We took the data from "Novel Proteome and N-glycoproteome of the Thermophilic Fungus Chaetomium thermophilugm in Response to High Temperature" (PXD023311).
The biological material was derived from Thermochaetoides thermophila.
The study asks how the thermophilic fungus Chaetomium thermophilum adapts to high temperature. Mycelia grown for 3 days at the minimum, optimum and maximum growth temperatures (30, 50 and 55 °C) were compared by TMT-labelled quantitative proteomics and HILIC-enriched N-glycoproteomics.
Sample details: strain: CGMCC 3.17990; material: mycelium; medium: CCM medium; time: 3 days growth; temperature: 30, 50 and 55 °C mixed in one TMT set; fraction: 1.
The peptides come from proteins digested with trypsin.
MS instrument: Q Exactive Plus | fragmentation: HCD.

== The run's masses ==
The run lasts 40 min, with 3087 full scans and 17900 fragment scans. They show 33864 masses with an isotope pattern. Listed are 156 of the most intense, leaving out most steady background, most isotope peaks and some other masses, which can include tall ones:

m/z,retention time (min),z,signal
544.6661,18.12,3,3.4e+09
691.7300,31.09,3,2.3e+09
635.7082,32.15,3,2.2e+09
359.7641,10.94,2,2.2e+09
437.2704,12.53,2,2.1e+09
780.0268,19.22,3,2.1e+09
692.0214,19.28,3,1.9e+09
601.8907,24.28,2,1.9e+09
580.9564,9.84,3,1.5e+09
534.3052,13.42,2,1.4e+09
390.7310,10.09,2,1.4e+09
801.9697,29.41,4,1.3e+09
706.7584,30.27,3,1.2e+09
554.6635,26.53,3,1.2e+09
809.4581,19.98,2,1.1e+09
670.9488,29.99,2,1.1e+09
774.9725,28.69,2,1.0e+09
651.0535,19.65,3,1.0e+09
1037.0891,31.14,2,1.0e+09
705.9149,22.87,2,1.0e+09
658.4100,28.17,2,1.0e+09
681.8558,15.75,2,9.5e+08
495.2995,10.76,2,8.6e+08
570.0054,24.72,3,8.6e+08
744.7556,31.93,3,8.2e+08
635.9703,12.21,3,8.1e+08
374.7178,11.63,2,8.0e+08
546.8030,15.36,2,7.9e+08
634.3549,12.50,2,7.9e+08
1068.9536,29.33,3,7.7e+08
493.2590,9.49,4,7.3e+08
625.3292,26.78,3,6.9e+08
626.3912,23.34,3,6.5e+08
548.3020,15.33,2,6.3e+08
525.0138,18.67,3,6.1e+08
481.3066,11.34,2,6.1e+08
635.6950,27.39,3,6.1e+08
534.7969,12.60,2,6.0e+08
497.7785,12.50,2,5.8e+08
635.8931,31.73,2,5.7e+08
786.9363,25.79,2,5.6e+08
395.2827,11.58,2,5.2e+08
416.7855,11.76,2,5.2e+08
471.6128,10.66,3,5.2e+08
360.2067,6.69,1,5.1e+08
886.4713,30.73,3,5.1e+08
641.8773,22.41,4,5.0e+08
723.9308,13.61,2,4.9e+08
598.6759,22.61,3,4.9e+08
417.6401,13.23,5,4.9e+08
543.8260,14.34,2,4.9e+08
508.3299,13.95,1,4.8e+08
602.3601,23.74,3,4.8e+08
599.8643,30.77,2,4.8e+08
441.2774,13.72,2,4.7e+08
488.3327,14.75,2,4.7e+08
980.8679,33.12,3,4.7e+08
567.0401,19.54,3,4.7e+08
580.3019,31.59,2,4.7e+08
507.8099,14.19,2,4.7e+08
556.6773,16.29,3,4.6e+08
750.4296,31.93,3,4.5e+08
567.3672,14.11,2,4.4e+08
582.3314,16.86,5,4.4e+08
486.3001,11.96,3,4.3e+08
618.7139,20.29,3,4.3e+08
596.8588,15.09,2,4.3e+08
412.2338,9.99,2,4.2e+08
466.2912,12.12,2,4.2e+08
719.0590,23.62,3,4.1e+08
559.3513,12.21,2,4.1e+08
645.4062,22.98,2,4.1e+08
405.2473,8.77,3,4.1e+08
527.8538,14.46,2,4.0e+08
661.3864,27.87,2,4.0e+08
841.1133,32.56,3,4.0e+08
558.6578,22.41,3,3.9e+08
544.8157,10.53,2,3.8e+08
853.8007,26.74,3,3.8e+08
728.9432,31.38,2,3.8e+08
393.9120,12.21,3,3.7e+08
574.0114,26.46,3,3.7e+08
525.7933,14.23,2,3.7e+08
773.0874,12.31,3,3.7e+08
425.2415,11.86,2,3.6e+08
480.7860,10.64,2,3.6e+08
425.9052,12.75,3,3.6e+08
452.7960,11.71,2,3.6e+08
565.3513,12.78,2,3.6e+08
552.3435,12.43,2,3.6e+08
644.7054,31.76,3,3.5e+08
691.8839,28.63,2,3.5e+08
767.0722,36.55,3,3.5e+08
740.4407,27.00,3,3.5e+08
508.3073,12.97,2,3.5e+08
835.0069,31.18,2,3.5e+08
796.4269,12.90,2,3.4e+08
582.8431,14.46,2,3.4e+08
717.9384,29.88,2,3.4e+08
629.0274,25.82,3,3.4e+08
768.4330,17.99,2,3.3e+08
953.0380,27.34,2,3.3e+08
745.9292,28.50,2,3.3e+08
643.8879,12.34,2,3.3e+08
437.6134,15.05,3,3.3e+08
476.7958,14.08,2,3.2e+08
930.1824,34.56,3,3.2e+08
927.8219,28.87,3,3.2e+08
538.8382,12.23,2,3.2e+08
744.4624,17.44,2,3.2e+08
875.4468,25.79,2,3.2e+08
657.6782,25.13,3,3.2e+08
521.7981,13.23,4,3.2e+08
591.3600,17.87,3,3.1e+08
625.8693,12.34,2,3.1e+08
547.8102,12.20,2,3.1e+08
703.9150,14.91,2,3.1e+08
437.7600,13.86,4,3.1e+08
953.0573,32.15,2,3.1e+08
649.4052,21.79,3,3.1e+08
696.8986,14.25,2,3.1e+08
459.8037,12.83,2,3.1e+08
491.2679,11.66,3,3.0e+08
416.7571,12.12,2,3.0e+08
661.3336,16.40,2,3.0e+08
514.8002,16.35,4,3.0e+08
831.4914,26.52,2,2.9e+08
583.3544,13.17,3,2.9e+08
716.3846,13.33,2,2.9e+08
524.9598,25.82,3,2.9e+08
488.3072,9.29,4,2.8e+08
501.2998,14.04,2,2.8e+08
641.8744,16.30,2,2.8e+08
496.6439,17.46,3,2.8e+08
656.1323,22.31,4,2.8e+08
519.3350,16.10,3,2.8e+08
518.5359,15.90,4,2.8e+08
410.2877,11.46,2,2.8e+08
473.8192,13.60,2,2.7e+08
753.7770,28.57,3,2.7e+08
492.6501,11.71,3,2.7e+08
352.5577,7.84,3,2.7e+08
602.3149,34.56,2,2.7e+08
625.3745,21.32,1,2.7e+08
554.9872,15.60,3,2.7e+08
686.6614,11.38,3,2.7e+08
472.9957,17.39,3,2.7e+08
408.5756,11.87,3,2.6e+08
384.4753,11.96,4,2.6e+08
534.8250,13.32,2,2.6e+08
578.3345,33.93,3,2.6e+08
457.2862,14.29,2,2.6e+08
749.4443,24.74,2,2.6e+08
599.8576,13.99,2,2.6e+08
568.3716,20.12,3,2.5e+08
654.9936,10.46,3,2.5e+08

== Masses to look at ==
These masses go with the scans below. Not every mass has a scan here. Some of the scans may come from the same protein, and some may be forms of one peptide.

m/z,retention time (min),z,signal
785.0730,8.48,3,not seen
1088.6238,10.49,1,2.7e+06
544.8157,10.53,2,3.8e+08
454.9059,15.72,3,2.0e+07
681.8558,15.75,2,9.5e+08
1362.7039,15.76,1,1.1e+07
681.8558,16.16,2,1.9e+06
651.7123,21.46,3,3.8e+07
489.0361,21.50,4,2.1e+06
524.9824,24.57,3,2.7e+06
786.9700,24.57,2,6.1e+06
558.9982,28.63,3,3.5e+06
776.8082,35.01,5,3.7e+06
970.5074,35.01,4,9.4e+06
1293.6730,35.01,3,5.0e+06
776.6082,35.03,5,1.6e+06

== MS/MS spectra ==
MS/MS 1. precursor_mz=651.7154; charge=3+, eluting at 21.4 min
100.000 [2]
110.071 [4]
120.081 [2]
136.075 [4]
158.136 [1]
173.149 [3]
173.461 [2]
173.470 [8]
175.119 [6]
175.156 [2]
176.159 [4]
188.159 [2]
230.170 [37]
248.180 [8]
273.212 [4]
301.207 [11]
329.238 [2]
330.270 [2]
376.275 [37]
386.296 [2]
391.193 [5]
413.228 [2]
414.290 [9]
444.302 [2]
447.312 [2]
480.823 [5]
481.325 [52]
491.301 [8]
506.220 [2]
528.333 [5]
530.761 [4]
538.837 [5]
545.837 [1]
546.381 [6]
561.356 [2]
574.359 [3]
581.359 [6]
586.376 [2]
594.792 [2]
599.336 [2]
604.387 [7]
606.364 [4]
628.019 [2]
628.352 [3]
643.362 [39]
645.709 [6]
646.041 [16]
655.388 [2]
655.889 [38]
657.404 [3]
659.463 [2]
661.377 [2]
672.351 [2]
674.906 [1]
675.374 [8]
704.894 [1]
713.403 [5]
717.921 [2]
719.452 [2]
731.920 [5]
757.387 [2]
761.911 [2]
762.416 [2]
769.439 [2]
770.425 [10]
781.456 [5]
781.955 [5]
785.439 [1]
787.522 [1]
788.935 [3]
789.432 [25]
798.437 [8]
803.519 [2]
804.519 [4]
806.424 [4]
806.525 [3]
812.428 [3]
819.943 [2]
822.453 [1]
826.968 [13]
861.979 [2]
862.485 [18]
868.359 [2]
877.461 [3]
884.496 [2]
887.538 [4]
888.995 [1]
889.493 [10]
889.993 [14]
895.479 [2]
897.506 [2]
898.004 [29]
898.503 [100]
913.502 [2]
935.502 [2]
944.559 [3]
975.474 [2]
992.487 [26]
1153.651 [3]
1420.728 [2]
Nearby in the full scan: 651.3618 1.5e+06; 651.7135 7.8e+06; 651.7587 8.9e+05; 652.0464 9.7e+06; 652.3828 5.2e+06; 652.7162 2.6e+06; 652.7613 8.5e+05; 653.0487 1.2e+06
First choice: (+229.16)-ALNDYADK(+229.16)LDK(+229.16)
How sure: secure
Other candidates: none close
From: Iron-sulfur cluster biogenesis chaperone, mitochondrial (CTHT_0033740, G0S5V3, Chaetomium thermophilum)
Peak assignments: Imm-Y at 136.08, whole tag at 230.17, a1 at 273.21, b1 at 301.21, y1 at 376.28, a2 at 386.30, b2 at 414.29, y4^2 at 481.33, y2 at 491.30, b3 at 528.33, y5^2 at 538.84, y6^2 at 574.36, y3-H2O at 586.38, y3 at 604.39, b4 at 643.36, precursor-H2O^3 at 645.71, precursor-NH3^3 at 646.04, y7^2 at 655.89, b8^2 at 675.37, y8-NH3^2 at 704.89, y8^2 at 713.40, b9^2 at 731.92, y9-NH3^2 at 761.91, y9-NH3^2+i at 762.42, y9^2 at 770.43, b10^2 at 789.43, b5 at 806.42, y10^2 at 826.97, b6 at 877.46, b7 at 992.49

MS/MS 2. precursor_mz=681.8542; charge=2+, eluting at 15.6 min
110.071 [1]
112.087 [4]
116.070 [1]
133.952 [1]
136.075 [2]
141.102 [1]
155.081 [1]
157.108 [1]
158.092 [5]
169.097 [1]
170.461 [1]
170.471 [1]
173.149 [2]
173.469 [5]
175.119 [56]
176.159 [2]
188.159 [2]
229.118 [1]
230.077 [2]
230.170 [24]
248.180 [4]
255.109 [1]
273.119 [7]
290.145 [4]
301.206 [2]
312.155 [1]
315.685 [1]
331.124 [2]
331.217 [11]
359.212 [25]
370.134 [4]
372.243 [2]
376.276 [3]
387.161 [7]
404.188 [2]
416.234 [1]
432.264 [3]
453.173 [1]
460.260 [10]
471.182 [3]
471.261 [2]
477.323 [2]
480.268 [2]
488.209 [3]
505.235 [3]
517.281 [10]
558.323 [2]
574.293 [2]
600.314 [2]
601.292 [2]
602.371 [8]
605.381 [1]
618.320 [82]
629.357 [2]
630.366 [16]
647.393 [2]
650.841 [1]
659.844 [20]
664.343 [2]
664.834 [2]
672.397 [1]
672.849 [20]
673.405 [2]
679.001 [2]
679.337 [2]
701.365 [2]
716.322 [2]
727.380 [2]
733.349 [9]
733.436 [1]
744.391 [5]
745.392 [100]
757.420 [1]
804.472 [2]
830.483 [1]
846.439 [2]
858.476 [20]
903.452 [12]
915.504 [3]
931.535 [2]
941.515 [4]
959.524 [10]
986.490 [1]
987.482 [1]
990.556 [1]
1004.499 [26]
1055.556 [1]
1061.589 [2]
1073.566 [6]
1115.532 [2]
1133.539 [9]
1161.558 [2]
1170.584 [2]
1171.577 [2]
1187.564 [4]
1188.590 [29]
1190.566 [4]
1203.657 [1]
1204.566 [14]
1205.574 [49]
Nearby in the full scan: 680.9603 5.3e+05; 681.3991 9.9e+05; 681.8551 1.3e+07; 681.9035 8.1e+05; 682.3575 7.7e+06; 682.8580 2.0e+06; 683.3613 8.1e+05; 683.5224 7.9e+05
First choice: (+229.16)-ETGIDLTNDR
How sure: secure
Other candidates: none close
From: Iron-sulfur cluster biogenesis chaperone, mitochondrial (CTHT_0033740, G0S5V3, Chaetomium thermophilum)
Peak assignments: Imm-R-NH3 at 112.09, y1-H2O at 157.11, y1-NH3 at 158.09, y1 at 175.12, ID internal at 229.12, ND internal at 230.08, whole tag at 230.17, y2-NH3 at 273.12, y2 at 290.15, TND internal at 331.12, a1 at 331.22, b1 at 359.21, y3-NH3 at 387.16, y3 at 404.19, a2 at 432.26, b2 at 460.26, y4-NH3 at 488.21, y4 at 505.24, b3 at 517.28, y5-H2O at 600.31, y5-NH3 at 601.29, a4 at 602.37, y5 at 618.32, b4 at 630.37, precursor-H2O^2 at 672.85, y6-NH3 at 716.32, b5-H2O at 727.38, y6 at 733.35, b5 at 745.39, a6 at 830.48, b6 at 858.48, y8 at 903.45, a7 at 931.54, b7-H2O at 941.52, b7 at 959.52, y9-H2O at 986.49, y9-NH3 at 987.48, y9 at 1004.50, b8-H2O at 1055.56, b8 at 1073.57, b9-H2O at 1170.58, b9-NH3 at 1171.58, b9 at 1188.59

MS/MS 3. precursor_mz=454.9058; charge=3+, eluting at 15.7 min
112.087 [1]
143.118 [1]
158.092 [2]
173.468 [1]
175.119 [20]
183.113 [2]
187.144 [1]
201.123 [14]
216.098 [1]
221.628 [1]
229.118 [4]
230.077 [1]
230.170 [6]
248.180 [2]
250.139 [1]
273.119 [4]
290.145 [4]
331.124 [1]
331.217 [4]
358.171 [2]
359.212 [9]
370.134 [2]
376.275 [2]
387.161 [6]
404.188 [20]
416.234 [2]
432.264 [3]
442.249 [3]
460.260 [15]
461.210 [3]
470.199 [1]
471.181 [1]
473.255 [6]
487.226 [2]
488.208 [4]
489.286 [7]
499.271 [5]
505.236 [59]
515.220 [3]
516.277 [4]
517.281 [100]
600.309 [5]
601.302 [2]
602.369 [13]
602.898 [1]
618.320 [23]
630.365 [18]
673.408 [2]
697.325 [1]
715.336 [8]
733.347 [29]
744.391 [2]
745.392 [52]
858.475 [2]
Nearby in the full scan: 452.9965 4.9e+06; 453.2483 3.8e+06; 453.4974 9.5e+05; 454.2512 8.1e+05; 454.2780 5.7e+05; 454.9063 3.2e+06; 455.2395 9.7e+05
The same neutral mass as scan 2, at another charge and at about the same time. Shared peaks include scan 2's b5, b6, y1, y2, y3, y4, y5 and y6.
First choice: (+229.16)-ETGIDLTNDR
How sure: secure
Other candidates: none close
From: Iron-sulfur cluster biogenesis chaperone, mitochondrial (CTHT_0033740, G0S5V3, Chaetomium thermophilum)
Peak assignments: Imm-R-NH3 at 112.09, y1-NH3 at 158.09, y1 at 175.12, ID-CO internal at 201.12, TN internal at 216.10, ID internal at 229.12, ND internal at 230.08, whole tag at 230.17, y2-NH3 at 273.12, y2 at 290.15, TND internal at 331.12, a1 at 331.22, y6-H2O^2 at 358.17, b1 at 359.21, y3-NH3 at 387.16, y3 at 404.19, a2 at 432.26, b2-H2O at 442.25, b2 at 460.26, y4-H2O at 487.23, y4-NH3 at 488.21, a3 at 489.29, b3-H2O at 499.27, y4 at 505.24, b3 at 517.28, y5-H2O at 600.31, a4 at 602.37, y5 at 618.32, b4 at 630.37, y6-H2O at 715.34, y6 at 733.35, b5 at 745.39, b6 at 858.48

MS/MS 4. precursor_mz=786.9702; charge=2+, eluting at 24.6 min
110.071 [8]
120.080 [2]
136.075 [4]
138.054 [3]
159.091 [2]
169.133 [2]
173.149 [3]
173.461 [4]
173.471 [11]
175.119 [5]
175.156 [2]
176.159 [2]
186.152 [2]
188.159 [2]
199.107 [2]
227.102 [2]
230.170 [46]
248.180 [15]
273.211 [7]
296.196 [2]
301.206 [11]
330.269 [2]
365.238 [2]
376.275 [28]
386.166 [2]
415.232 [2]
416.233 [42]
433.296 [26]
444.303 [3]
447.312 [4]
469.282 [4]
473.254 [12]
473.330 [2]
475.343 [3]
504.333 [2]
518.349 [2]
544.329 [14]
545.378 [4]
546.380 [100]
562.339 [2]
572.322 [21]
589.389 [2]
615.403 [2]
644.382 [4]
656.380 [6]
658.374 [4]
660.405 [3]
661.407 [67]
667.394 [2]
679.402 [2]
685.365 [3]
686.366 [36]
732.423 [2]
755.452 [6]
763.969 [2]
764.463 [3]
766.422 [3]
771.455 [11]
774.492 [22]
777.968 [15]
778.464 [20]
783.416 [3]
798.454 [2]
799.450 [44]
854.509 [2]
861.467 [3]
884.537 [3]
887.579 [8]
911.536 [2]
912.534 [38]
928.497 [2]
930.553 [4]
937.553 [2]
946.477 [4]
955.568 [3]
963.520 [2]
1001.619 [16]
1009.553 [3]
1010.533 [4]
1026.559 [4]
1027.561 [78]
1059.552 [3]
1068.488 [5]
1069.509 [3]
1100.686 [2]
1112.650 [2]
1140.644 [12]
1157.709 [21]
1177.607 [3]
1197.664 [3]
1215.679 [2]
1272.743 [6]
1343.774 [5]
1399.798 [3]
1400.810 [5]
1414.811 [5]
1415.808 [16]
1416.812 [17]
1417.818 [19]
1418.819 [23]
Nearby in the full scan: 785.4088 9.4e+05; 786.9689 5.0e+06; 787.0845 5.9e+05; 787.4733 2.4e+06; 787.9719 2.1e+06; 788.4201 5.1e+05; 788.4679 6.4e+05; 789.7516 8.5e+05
First choice: (+229.16)-ADGVNIIN(+0.98)LGK(+229.16)
How sure: secure
Other candidates: none close
From: Small ribosomal subunit protein uS2 (RPS0, G0RYF9, Chaetomium thermophilum)
Peak assignments: whole tag at 230.17, a1 at 273.21, b1 at 301.21, y1 at 376.28, DGVN internal at 386.17, b2 at 416.23, y2 at 433.30, b3 at 473.25, a4 at 544.33, y3 at 546.38, b4 at 572.32, y4-NH3 at 644.38, a5 at 658.37, y4 at 661.41, b5 at 686.37, a6 at 771.46, y5 at 774.49, precursor-H2O^2 at 777.97, precursor-NH3^2 at 778.46, b6 at 799.45, a7 at 884.54, y6 at 887.58, b7 at 912.53, y7 at 1001.62, b8-H2O at 1009.55, b8-NH3 at 1010.53, b8 at 1027.56, y8 at 1100.69, a9 at 1112.65, b9 at 1140.64, y9 at 1157.71, b10 at 1197.66, y10 at 1272.74

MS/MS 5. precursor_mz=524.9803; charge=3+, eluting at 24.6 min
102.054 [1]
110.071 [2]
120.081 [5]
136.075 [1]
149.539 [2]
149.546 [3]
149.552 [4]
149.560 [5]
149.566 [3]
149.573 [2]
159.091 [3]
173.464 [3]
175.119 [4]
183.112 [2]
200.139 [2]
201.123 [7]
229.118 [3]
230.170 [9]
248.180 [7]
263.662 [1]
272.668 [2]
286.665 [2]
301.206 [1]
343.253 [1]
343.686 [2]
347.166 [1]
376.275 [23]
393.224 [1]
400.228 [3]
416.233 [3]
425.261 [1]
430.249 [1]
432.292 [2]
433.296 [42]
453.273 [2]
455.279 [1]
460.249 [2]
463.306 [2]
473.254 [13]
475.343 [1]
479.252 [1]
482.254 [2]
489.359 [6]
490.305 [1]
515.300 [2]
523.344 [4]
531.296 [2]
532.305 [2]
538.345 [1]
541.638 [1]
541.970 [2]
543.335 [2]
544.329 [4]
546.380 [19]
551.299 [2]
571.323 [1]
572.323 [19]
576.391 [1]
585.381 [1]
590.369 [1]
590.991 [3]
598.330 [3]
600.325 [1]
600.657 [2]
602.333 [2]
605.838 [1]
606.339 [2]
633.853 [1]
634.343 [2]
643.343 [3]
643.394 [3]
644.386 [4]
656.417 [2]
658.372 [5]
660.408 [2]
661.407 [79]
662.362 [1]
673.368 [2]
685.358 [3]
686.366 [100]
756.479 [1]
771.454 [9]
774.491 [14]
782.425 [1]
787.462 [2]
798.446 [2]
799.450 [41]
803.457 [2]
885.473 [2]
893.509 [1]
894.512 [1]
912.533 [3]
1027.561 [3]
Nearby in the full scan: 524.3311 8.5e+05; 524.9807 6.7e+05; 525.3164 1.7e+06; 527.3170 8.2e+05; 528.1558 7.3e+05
Same neutral mass as scan 4, in a different charge state and at about the same time. Recurring here: scan 4's b6, b7, b8, y1, y2, y3, y4 and y5.
First choice: (+229.16)-ADGVNIIN(+0.98)LGK(+229.16)
How sure: secure
Other candidates: none close
From: Small ribosomal subunit protein uS2 (RPS0, G0RYF9, Chaetomium thermophilum)
Peak assignments: IN(+0.98)-CO internal at 201.12, IN(+0.98) internal at 229.12, whole tag at 230.17, b1 at 301.21, y1 at 376.28, b2 at 416.23, y2 at 433.30, b3 at 473.25, a4 at 544.33, y3 at 546.38, b4 at 572.32, y4-H2O at 643.39, y4-NH3 at 644.39, a5 at 658.37, y4 at 661.41, b5 at 686.37, a6 at 771.45, y5 at 774.49, b6-NH3 at 782.43, b6 at 799.45, b7 at 912.53, b8 at 1027.56

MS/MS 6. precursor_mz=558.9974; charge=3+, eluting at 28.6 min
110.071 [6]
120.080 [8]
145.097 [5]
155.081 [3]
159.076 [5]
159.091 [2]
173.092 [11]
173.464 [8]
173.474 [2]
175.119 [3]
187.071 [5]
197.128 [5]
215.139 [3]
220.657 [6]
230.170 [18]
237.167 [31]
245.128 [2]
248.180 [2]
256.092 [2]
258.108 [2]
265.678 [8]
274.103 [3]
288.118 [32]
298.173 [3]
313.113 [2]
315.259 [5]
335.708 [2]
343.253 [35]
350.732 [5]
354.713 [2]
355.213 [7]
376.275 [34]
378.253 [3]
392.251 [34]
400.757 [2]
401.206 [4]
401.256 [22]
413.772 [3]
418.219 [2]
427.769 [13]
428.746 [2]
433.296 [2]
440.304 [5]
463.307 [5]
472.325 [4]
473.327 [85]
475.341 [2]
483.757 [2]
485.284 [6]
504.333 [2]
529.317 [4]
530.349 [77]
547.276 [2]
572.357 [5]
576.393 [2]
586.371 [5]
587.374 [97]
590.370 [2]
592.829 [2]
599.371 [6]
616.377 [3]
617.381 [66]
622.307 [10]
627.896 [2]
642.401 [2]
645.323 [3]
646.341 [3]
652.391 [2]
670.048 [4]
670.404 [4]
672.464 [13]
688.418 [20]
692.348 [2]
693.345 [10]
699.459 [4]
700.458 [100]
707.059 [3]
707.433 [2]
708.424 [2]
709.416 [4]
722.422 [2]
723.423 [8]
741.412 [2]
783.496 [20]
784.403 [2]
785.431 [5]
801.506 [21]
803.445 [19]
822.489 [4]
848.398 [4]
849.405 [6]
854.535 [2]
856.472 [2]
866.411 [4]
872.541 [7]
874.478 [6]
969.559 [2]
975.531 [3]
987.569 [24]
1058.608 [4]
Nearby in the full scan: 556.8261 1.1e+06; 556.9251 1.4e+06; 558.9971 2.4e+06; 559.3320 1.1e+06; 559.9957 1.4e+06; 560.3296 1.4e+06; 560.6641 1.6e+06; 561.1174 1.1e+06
First choice: (+229.16)-LPFITADASGPK(+229.16)
How sure: secure
Other candidates: none close
From: Iron-sulfur cluster biogenesis chaperone, mitochondrial (CTHT_0033740, G0S5V3, Chaetomium thermophilum)
Peak assignments: Imm-F at 120.08, TA-CO internal at 145.10, GP internal at 155.08, AS internal at 159.08, TA internal at 173.09, AD internal at 187.07, IT-H2O internal at 197.13, IT internal at 215.14, whole tag at 230.17, y2^2 at 237.17, PF internal at 245.13, DAS-H2O internal at 256.09, ADA internal at 258.11, y3^2 at 265.68, DAS internal at 274.10, TAD internal at 288.12, a1 at 315.26, y5-H2O^2 at 335.71, b1 at 343.25, y1 at 376.28, b2 at 440.30, y2 at 473.33, y3 at 530.35, b3 at 587.37, y4-H2O at 599.37, y4 at 617.38, PFITAD internal at 645.32, y5-H2O at 670.40, a4 at 672.46, y5 at 688.42, b4 at 700.46, b5-H2O at 783.50, y6-H2O at 785.43, b5 at 801.51, y6 at 803.45, b6-H2O at 854.54, y7-H2O at 856.47, b6 at 872.54, y7 at 874.48, b7-H2O at 969.56, y8 at 975.53, b7 at 987.57, b8 at 1058.61

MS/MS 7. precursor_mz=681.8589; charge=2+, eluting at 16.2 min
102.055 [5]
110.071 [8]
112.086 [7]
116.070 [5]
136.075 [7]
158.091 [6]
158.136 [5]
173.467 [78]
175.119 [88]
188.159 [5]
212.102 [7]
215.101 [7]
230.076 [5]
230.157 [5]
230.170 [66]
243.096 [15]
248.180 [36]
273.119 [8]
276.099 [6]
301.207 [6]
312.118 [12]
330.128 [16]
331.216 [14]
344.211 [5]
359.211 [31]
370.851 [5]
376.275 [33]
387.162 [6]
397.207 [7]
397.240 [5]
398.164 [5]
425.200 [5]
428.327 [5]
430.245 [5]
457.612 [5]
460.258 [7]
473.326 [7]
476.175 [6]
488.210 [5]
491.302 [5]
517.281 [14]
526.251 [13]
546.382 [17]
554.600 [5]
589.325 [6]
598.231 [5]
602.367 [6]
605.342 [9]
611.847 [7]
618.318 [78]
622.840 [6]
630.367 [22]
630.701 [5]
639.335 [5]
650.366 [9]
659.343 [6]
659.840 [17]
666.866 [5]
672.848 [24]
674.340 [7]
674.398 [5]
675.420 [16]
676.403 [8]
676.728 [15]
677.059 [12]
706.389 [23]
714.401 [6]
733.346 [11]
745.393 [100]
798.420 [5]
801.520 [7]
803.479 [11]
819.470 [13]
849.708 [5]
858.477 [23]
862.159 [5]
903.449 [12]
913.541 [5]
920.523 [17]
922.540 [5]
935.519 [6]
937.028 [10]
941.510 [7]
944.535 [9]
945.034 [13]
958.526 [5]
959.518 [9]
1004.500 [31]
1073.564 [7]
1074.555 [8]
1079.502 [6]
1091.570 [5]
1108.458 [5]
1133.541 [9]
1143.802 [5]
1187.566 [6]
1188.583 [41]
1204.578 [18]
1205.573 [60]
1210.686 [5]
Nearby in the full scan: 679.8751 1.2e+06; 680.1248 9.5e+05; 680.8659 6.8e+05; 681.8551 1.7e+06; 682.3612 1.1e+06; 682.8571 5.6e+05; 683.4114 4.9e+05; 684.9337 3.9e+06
The same neutral mass as scan 3, in a different charge state and at about the same time. The peaks in common include that scan's b2, b3, b4, b5, b6, y1, y5 and y6.
First choice: (+229.16)-ETGIDLTNDR
How sure: secure
Other candidates: none close
From: Iron-sulfur cluster biogenesis chaperone, mitochondrial (CTHT_0033740, G0S5V3, Chaetomium thermophilum)
Peak assignments: Imm-E at 102.06, Imm-R-NH3 at 112.09, y1-NH3 at 158.09, y1 at 175.12, whole tag at 230.17, y2-NH3 at 273.12, a1 at 331.22, b1 at 359.21, y3-NH3 at 387.16, b2 at 460.26, y4-NH3 at 488.21, b3 at 517.28, a4 at 602.37, y5 at 618.32, b4 at 630.37, precursor-H2O^2 at 672.85, y6 at 733.35, b5 at 745.39, b6 at 858.48, y8 at 903.45, b7-H2O at 941.51, b7 at 959.52, y9 at 1004.50, b8 at 1073.56, b9 at 1188.58

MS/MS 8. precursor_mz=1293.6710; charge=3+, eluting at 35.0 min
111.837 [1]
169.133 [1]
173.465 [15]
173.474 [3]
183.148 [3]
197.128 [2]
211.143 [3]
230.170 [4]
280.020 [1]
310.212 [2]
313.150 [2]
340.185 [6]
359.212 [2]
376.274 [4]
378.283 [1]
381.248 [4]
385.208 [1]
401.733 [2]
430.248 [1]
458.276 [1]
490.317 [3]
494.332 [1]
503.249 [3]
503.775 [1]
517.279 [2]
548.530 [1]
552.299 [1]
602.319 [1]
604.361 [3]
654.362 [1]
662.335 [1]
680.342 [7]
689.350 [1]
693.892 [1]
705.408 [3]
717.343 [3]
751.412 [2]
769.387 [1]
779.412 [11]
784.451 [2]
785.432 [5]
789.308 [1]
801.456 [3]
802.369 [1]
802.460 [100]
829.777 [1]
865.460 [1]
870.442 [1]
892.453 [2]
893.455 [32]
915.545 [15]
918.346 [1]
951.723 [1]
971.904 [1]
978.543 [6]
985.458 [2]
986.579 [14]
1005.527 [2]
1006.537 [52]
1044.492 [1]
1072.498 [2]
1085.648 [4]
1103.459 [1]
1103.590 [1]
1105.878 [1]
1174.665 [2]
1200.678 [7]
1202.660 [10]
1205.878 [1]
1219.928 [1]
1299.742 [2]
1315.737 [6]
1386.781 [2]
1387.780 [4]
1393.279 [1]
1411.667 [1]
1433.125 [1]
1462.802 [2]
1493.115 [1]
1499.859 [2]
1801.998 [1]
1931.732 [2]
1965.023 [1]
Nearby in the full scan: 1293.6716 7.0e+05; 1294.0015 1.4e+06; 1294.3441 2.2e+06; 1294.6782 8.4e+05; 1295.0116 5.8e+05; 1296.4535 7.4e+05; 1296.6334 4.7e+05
First choice: (+229.16)-EASYVNIPVIALC(+57.02)DTDSPLEYVDVAIPTNNK(+229.16)
How sure: secure
Other candidates: none close
From: Small ribosomal subunit protein uS2 (RPS0, G0RYF9, Chaetomium thermophilum)
Peak assignments: PV-CO internal at 169.13, IP-CO internal at 183.15, PV internal at 197.13, IP internal at 211.14, whole tag at 230.17, IPV internal at 310.21, PTN internal at 313.15, PLE internal at 340.19, b1 at 359.21, y1 at 376.27, PVIA internal at 381.25, VDVA internal at 385.21, y5^2 at 401.73, b2 at 430.25, y6^2 at 458.28, y2 at 490.32, PVIAL internal at 494.33, PLEY internal at 503.25, b3 at 517.28, PLEYV internal at 602.32, y3 at 604.36, PVIALC(+57.02) internal at 654.36, b4-H2O at 662.34, b4 at 680.34, y4 at 705.41, PLEYVD internal at 717.34, a5 at 751.41, b5 at 779.41, y5-H2O at 784.45, y5-NH3 at 785.43, y5 at 802.46, a6 at 865.46, b6 at 893.46, y6 at 915.55, a7 at 978.54, y7 at 986.58, b7 at 1006.54, y8 at 1085.65, b8 at 1103.59, a9 at 1174.67, y9 at 1200.68, b9 at 1202.66, y10 at 1299.74, b10 at 1315.74, b11 at 1386.78, b11+i at 1387.78, y11 at 1462.80, b12 at 1499.86, y14 at 1802.00

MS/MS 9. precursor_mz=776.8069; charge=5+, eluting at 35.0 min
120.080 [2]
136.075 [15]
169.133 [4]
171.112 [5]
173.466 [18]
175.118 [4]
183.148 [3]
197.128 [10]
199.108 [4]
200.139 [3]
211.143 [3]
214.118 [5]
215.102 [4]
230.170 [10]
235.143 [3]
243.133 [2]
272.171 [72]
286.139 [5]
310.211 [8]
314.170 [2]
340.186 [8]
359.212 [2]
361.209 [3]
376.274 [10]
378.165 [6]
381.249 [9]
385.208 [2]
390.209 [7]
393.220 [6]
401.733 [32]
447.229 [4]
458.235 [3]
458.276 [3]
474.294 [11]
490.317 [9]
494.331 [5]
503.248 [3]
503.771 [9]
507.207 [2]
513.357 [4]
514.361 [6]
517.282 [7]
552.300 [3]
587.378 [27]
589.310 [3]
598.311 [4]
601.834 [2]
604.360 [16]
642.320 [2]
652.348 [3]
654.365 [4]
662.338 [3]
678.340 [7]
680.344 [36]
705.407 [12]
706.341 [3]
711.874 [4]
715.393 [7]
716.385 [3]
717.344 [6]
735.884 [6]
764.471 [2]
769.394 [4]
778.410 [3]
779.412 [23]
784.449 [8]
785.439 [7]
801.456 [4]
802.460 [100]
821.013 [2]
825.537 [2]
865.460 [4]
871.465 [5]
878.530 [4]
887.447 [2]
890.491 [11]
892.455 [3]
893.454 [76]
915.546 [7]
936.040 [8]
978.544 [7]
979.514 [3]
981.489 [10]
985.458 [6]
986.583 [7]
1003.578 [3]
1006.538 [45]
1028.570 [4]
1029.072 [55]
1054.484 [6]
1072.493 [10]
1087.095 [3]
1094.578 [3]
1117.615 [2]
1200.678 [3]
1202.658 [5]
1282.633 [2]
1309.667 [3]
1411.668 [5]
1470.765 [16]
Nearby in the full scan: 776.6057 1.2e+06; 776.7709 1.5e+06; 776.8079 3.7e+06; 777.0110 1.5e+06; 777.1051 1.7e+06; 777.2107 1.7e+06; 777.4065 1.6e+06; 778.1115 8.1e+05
First choice: (+229.16)-EASYVNIPVIALC(+57.02)DTDSPLEYVDVAIPTNNK(+229.16) via the M+1 peak
How sure: secure
Other candidates: none close
From: Small ribosomal subunit protein uS2 (RPS0, G0RYF9, Chaetomium thermophilum)
Peak assignments: Imm-Y at 136.08, PV-CO internal at 169.13, VA internal at 171.11, IP-CO internal at 183.15, PV internal at 197.13, PT internal at 199.11, IP internal at 211.14, VN internal at 214.12, VD internal at 215.10, whole tag at 230.17, LE internal at 243.13, DVA internal at 286.14, IPV internal at 310.21, VDV internal at 314.17, PLE internal at 340.19, b1 at 359.21, y1 at 376.27, YVD internal at 378.17, PVIA internal at 381.25, VDVA internal at 385.21, y5-NH3^2 at 393.22, y5^2 at 401.73, y6^2 at 458.28, y2 at 490.32, PVIAL internal at 494.33, PLEY internal at 503.25, EYVD internal at 507.21, b3 at 517.28, y3 at 604.36, a4 at 652.35, PVIALC(+57.02) internal at 654.37, b4-H2O at 662.34, b4 at 680.34, y4 at 705.41, PLEYVD internal at 717.34, b5 at 779.41, y5-H2O at 784.45, y5-NH3 at 785.44, y5 at 802.46, a6 at 865.46, b6 at 893.45, y6 at 915.55, a7 at 978.54, y7 at 986.58, b7 at 1006.54, y9 at 1200.68, b9 at 1202.66, y21^2 at 1282.63

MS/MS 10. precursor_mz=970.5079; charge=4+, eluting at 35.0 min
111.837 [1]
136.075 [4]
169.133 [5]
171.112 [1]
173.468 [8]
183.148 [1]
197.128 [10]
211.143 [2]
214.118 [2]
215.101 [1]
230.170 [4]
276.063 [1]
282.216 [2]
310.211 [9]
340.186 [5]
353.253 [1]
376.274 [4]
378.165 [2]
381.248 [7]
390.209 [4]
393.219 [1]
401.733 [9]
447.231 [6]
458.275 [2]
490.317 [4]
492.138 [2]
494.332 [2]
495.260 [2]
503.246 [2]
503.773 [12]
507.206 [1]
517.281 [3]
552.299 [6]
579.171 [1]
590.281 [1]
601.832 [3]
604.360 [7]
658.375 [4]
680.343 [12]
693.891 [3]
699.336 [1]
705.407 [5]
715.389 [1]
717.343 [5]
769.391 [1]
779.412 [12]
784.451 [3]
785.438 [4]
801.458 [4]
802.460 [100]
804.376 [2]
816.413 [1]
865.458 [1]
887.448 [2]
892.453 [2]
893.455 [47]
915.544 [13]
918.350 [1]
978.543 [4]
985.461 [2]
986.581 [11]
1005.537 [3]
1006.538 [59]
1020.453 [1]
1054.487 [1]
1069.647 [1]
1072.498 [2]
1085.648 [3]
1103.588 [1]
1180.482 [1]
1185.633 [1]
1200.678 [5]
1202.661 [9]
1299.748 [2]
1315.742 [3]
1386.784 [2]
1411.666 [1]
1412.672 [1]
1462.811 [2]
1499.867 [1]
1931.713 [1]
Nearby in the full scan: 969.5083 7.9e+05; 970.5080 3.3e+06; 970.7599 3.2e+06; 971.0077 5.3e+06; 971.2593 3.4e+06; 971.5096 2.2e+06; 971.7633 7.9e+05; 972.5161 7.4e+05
Same neutral mass as scan 8, in a different charge state and at about the same time. Shared peaks include scan 8's y5^2, y6, y6^2, y7, y8, y9, y10 and y11.
First choice: (+229.16)-EASYVNIPVIALC(+57.02)DTDSPLEYVDVAIPTNNK(+229.16)
How sure: secure
Other candidates: none close
From: Small ribosomal subunit protein uS2 (RPS0, G0RYF9, Chaetomium thermophilum)
Peak assignments: Imm-Y at 136.08, PV-CO internal at 169.13, VA internal at 171.11, IP-CO internal at 183.15, PV internal at 197.13, IP internal at 211.14, VN internal at 214.12, VD internal at 215.10, whole tag at 230.17, C(+57.02)D internal at 276.06, IPV internal at 310.21, PLE internal at 340.19, y1 at 376.27, YVD internal at 378.17, PVIA internal at 381.25, y5-NH3^2 at 393.22, y5^2 at 401.73, y6^2 at 458.28, y2 at 490.32, C(+57.02)DTD internal at 492.14, PVIAL internal at 494.33, PLEY internal at 503.25, EYVD internal at 507.21, b3 at 517.28, y3 at 604.36, b4 at 680.34, y4 at 705.41, PLEYVD internal at 717.34, b5 at 779.41, y5-H2O at 784.45, y5-NH3 at 785.44, y5 at 802.46, a6 at 865.46, b6 at 893.46, y6 at 915.54, a7 at 978.54, y7 at 986.58, b7 at 1006.54, y8 at 1085.65, b8 at 1103.59, b9-NH3 at 1185.63, y9 at 1200.68, b9 at 1202.66, y10 at 1299.75, b10 at 1315.74, b11 at 1386.78, y11 at 1462.81, b12 at 1499.87

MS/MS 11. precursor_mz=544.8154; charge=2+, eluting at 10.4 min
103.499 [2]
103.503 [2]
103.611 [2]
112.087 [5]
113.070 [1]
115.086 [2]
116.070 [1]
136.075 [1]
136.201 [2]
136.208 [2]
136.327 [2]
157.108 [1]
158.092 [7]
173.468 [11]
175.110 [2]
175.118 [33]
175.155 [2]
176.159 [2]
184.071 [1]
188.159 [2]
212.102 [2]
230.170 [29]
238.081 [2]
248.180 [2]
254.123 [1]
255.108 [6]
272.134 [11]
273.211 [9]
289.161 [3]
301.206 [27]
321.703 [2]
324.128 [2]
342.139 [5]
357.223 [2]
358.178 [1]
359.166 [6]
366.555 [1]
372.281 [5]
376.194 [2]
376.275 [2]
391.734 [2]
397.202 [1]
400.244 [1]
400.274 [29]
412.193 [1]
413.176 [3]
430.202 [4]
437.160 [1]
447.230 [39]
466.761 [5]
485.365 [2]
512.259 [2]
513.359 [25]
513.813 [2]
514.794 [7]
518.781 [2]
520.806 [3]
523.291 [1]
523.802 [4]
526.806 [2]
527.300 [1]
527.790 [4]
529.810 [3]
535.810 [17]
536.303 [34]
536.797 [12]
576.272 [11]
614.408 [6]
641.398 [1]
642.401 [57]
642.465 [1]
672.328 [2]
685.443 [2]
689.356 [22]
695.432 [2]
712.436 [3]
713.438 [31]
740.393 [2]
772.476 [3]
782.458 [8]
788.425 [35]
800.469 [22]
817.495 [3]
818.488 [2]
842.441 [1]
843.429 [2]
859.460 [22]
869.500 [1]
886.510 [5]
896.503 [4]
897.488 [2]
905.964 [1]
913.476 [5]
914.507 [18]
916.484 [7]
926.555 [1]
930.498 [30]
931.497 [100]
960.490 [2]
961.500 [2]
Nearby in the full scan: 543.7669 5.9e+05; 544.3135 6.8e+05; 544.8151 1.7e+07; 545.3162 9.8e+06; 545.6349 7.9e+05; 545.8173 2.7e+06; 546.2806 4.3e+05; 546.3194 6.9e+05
First choice: (+229.16)-AVIEASNR
How sure: secure
Other candidates: none close
From: Iron-sulfur cluster biogenesis chaperone, mitochondrial (CTHT_0033740, G0S5V3, Chaetomium thermophilum)
Peak assignments: Imm-R-NH3 at 112.09, y1-H2O at 157.11, y1-NH3 at 158.09, y1 at 175.12, whole tag at 230.17, y2-NH3 at 272.13, a1 at 273.21, y2 at 289.16, b1 at 301.21, y3-H2O at 358.18, y3-NH3 at 359.17, a2 at 372.28, y3 at 376.19, b2 at 400.27, y4-NH3 at 430.20, y4 at 447.23, a3 at 485.37, b3 at 513.36, precursor-H2O^2 at 535.81, precursor-NH3^2 at 536.30, y5 at 576.27, a4 at 614.41, b4 at 642.40, y6-NH3 at 672.33, a5 at 685.44, y6 at 689.36, b5-H2O at 695.43, b5 at 713.44, a6 at 772.48, b6-H2O at 782.46, y7 at 788.43, b6 at 800.47, b7-H2O at 896.50, b7-NH3 at 897.49, b7 at 914.51

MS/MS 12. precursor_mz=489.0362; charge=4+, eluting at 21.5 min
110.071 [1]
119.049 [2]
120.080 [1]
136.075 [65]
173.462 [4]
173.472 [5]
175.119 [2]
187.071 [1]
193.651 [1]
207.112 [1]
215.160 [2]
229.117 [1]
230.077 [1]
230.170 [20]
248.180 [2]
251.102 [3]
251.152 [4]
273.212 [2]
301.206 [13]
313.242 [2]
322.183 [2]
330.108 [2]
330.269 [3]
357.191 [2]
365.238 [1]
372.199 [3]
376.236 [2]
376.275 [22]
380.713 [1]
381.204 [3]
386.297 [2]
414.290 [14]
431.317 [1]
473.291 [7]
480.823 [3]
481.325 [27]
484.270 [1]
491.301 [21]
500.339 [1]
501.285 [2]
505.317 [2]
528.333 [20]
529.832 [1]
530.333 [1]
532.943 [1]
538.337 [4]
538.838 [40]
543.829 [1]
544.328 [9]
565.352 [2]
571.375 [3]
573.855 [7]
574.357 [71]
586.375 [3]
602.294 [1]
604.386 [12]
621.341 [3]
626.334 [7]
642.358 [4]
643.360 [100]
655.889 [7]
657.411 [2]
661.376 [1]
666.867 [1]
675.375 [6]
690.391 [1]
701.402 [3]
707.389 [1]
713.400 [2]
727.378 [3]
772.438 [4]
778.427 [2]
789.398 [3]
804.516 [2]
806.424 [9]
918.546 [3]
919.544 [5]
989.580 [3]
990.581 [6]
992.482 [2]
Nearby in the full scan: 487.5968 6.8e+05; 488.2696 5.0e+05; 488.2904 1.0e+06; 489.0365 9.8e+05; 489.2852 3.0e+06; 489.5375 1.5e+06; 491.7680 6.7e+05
Same neutral mass as scan 1, at another charge and at about the same time. Recurring here: that scan's y1, y2, y3, y4^2, y5^2, y6^2, y7^2 and y8^2.
First choice: (+229.16)-ALNDYADK(+229.16)LDK(+229.16)
How sure: secure
Other candidates: none close
From: Iron-sulfur cluster biogenesis chaperone, mitochondrial (CTHT_0033740, G0S5V3, Chaetomium thermophilum)
Peak assignments: Imm-Y at 136.08, AD internal at 187.07, LD internal at 229.12, ND internal at 230.08, whole tag at 230.17, a1 at 273.21, b1 at 301.21, y1 at 376.28, a2 at 386.30, b2 at 414.29, y2-H2O at 473.29, y4^2 at 481.33, y2 at 491.30, a3 at 500.34, b3 at 528.33, y5-H2O^2 at 529.83, y5-H2O^2+i at 530.33, y5^2 at 538.84, ADK(+229.16) internal at 544.33, y6-H2O^2 at 565.35, y6^2 at 574.36, y3-H2O at 586.38, y3 at 604.39, b4-NH3 at 626.33, b4 at 643.36, y7^2 at 655.89, ADK(+229.16)L internal at 657.41, b8-NH3^2 at 666.87, b8^2 at 675.38, DK(+229.16)LD internal at 701.40, YADK(+229.16) internal at 707.39, y8^2 at 713.40, a5 at 778.43, b5-NH3 at 789.40, b5 at 806.42, b7 at 992.48

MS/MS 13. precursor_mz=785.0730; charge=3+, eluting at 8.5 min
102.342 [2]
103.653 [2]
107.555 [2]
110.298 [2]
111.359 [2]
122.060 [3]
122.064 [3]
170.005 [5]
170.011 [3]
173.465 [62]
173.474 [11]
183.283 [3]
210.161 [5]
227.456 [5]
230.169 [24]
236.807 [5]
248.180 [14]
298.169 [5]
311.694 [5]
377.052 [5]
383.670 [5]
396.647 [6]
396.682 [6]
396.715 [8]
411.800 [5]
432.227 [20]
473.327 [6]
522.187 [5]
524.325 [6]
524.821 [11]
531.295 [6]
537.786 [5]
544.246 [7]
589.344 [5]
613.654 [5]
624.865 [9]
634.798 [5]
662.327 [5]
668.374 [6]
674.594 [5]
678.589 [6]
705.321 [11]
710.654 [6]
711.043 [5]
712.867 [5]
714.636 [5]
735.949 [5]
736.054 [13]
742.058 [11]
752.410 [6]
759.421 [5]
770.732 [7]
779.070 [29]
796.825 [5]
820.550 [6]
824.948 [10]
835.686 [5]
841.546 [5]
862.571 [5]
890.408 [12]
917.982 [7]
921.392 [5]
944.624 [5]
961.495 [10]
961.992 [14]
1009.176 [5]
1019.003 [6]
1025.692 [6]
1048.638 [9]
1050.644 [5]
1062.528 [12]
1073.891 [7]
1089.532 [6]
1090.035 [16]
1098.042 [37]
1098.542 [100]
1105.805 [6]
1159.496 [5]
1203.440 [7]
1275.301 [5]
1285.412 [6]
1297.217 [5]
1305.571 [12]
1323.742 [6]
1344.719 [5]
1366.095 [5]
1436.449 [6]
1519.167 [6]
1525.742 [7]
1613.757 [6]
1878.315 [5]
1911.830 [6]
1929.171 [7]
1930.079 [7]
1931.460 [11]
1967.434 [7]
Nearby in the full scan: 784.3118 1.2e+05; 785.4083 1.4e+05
First choice: (+229.16)-SDSGEANQSAEGEK(+229.16)K(+229.16)E
How sure: secure
Other candidates: none close
From: Iron-sulfur cluster biogenesis chaperone, mitochondrial (CTHT_0033740, G0S5V3, Chaetomium thermophilum)
Peak assignments: whole tag at 230.17, b2 at 432.23, y5^2 at 524.82, y6^2 at 589.34, y7^2 at 624.87, y8^2 at 668.37, b5 at 705.32, precursor-H2O^3 at 779.07, y11^2 at 824.95, y3 at 862.57, b7 at 890.41, y13^2 at 917.98, y14^2 at 961.50, y14^2+i at 961.99, y15^2 at 1019.00, y5 at 1048.64, b10-NH3 at 1159.50, b11 at 1305.57

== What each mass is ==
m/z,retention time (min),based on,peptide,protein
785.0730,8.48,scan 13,(+229.16)-SDSGEANQSAEGEK(+229.16)K(+229.16)E,"Iron-sulfur cluster biogenesis chaperone, mitochondrial (G0S5V3)"
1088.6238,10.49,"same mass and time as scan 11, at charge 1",(+229.16)-AVIEASNR,"Iron-sulfur cluster biogenesis chaperone, mitochondrial (G0S5V3)"
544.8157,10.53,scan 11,(+229.16)-AVIEASNR,"Iron-sulfur cluster biogenesis chaperone, mitochondrial (G0S5V3)"
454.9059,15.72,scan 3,(+229.16)-ETGIDLTNDR,"Iron-sulfur cluster biogenesis chaperone, mitochondrial (G0S5V3)"
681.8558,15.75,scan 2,(+229.16)-ETGIDLTNDR,"Iron-sulfur cluster biogenesis chaperone, mitochondrial (G0S5V3)"
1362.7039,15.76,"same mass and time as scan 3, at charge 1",(+229.16)-ETGIDLTNDR,"Iron-sulfur cluster biogenesis chaperone, mitochondrial (G0S5V3)"
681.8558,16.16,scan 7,(+229.16)-ETGIDLTNDR,"Iron-sulfur cluster biogenesis chaperone, mitochondrial (G0S5V3)"
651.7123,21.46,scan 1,(+229.16)-ALNDYADK(+229.16)LDK(+229.16),"Iron-sulfur cluster biogenesis chaperone, mitochondrial (G0S5V3)"
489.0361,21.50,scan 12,(+229.16)-ALNDYADK(+229.16)LDK(+229.16),"Iron-sulfur cluster biogenesis chaperone, mitochondrial (G0S5V3)"
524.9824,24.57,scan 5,(+229.16)-ADGVNIIN(+0.98)LGK(+229.16),RPS0
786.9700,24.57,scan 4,(+229.16)-ADGVNIIN(+0.98)LGK(+229.16),RPS0
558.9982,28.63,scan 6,(+229.16)-LPFITADASGPK(+229.16),"Iron-sulfur cluster biogenesis chaperone, mitochondrial (G0S5V3)"
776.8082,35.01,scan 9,(+229.16)-EASYVNIPVIALC(+57.02)DTDSPLEYVDVAIPTNNK(+229.16) via the M+1 peak,RPS0
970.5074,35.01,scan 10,(+229.16)-EASYVNIPVIALC(+57.02)DTDSPLEYVDVAIPTNNK(+229.16),RPS0
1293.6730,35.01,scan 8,(+229.16)-EASYVNIPVIALC(+57.02)DTDSPLEYVDVAIPTNNK(+229.16),RPS0
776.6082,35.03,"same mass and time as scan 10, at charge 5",(+229.16)-EASYVNIPVIALC(+57.02)DTDSPLEYVDVAIPTNNK(+229.16),RPS0

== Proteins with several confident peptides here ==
- Scans 1, 2, 3, 6, 7, 11, 12 and 13: 5 peptides of Iron-sulfur cluster biogenesis chaperone, mitochondrial (CTHT_0033740, G0S5V3, Chaetomium thermophilum). These scans cover residues 281-290, 317-328, 565-572, 583-593 and 648-663 of its 663 residues.
- Scans 4, 5, 8, 9 and 10: 2 peptides of Small ribosomal subunit protein uS2 (RPS0, G0RYF9, Chaetomium thermophilum). These scans cover residues 45-55 and 138-168 of its 285 residues.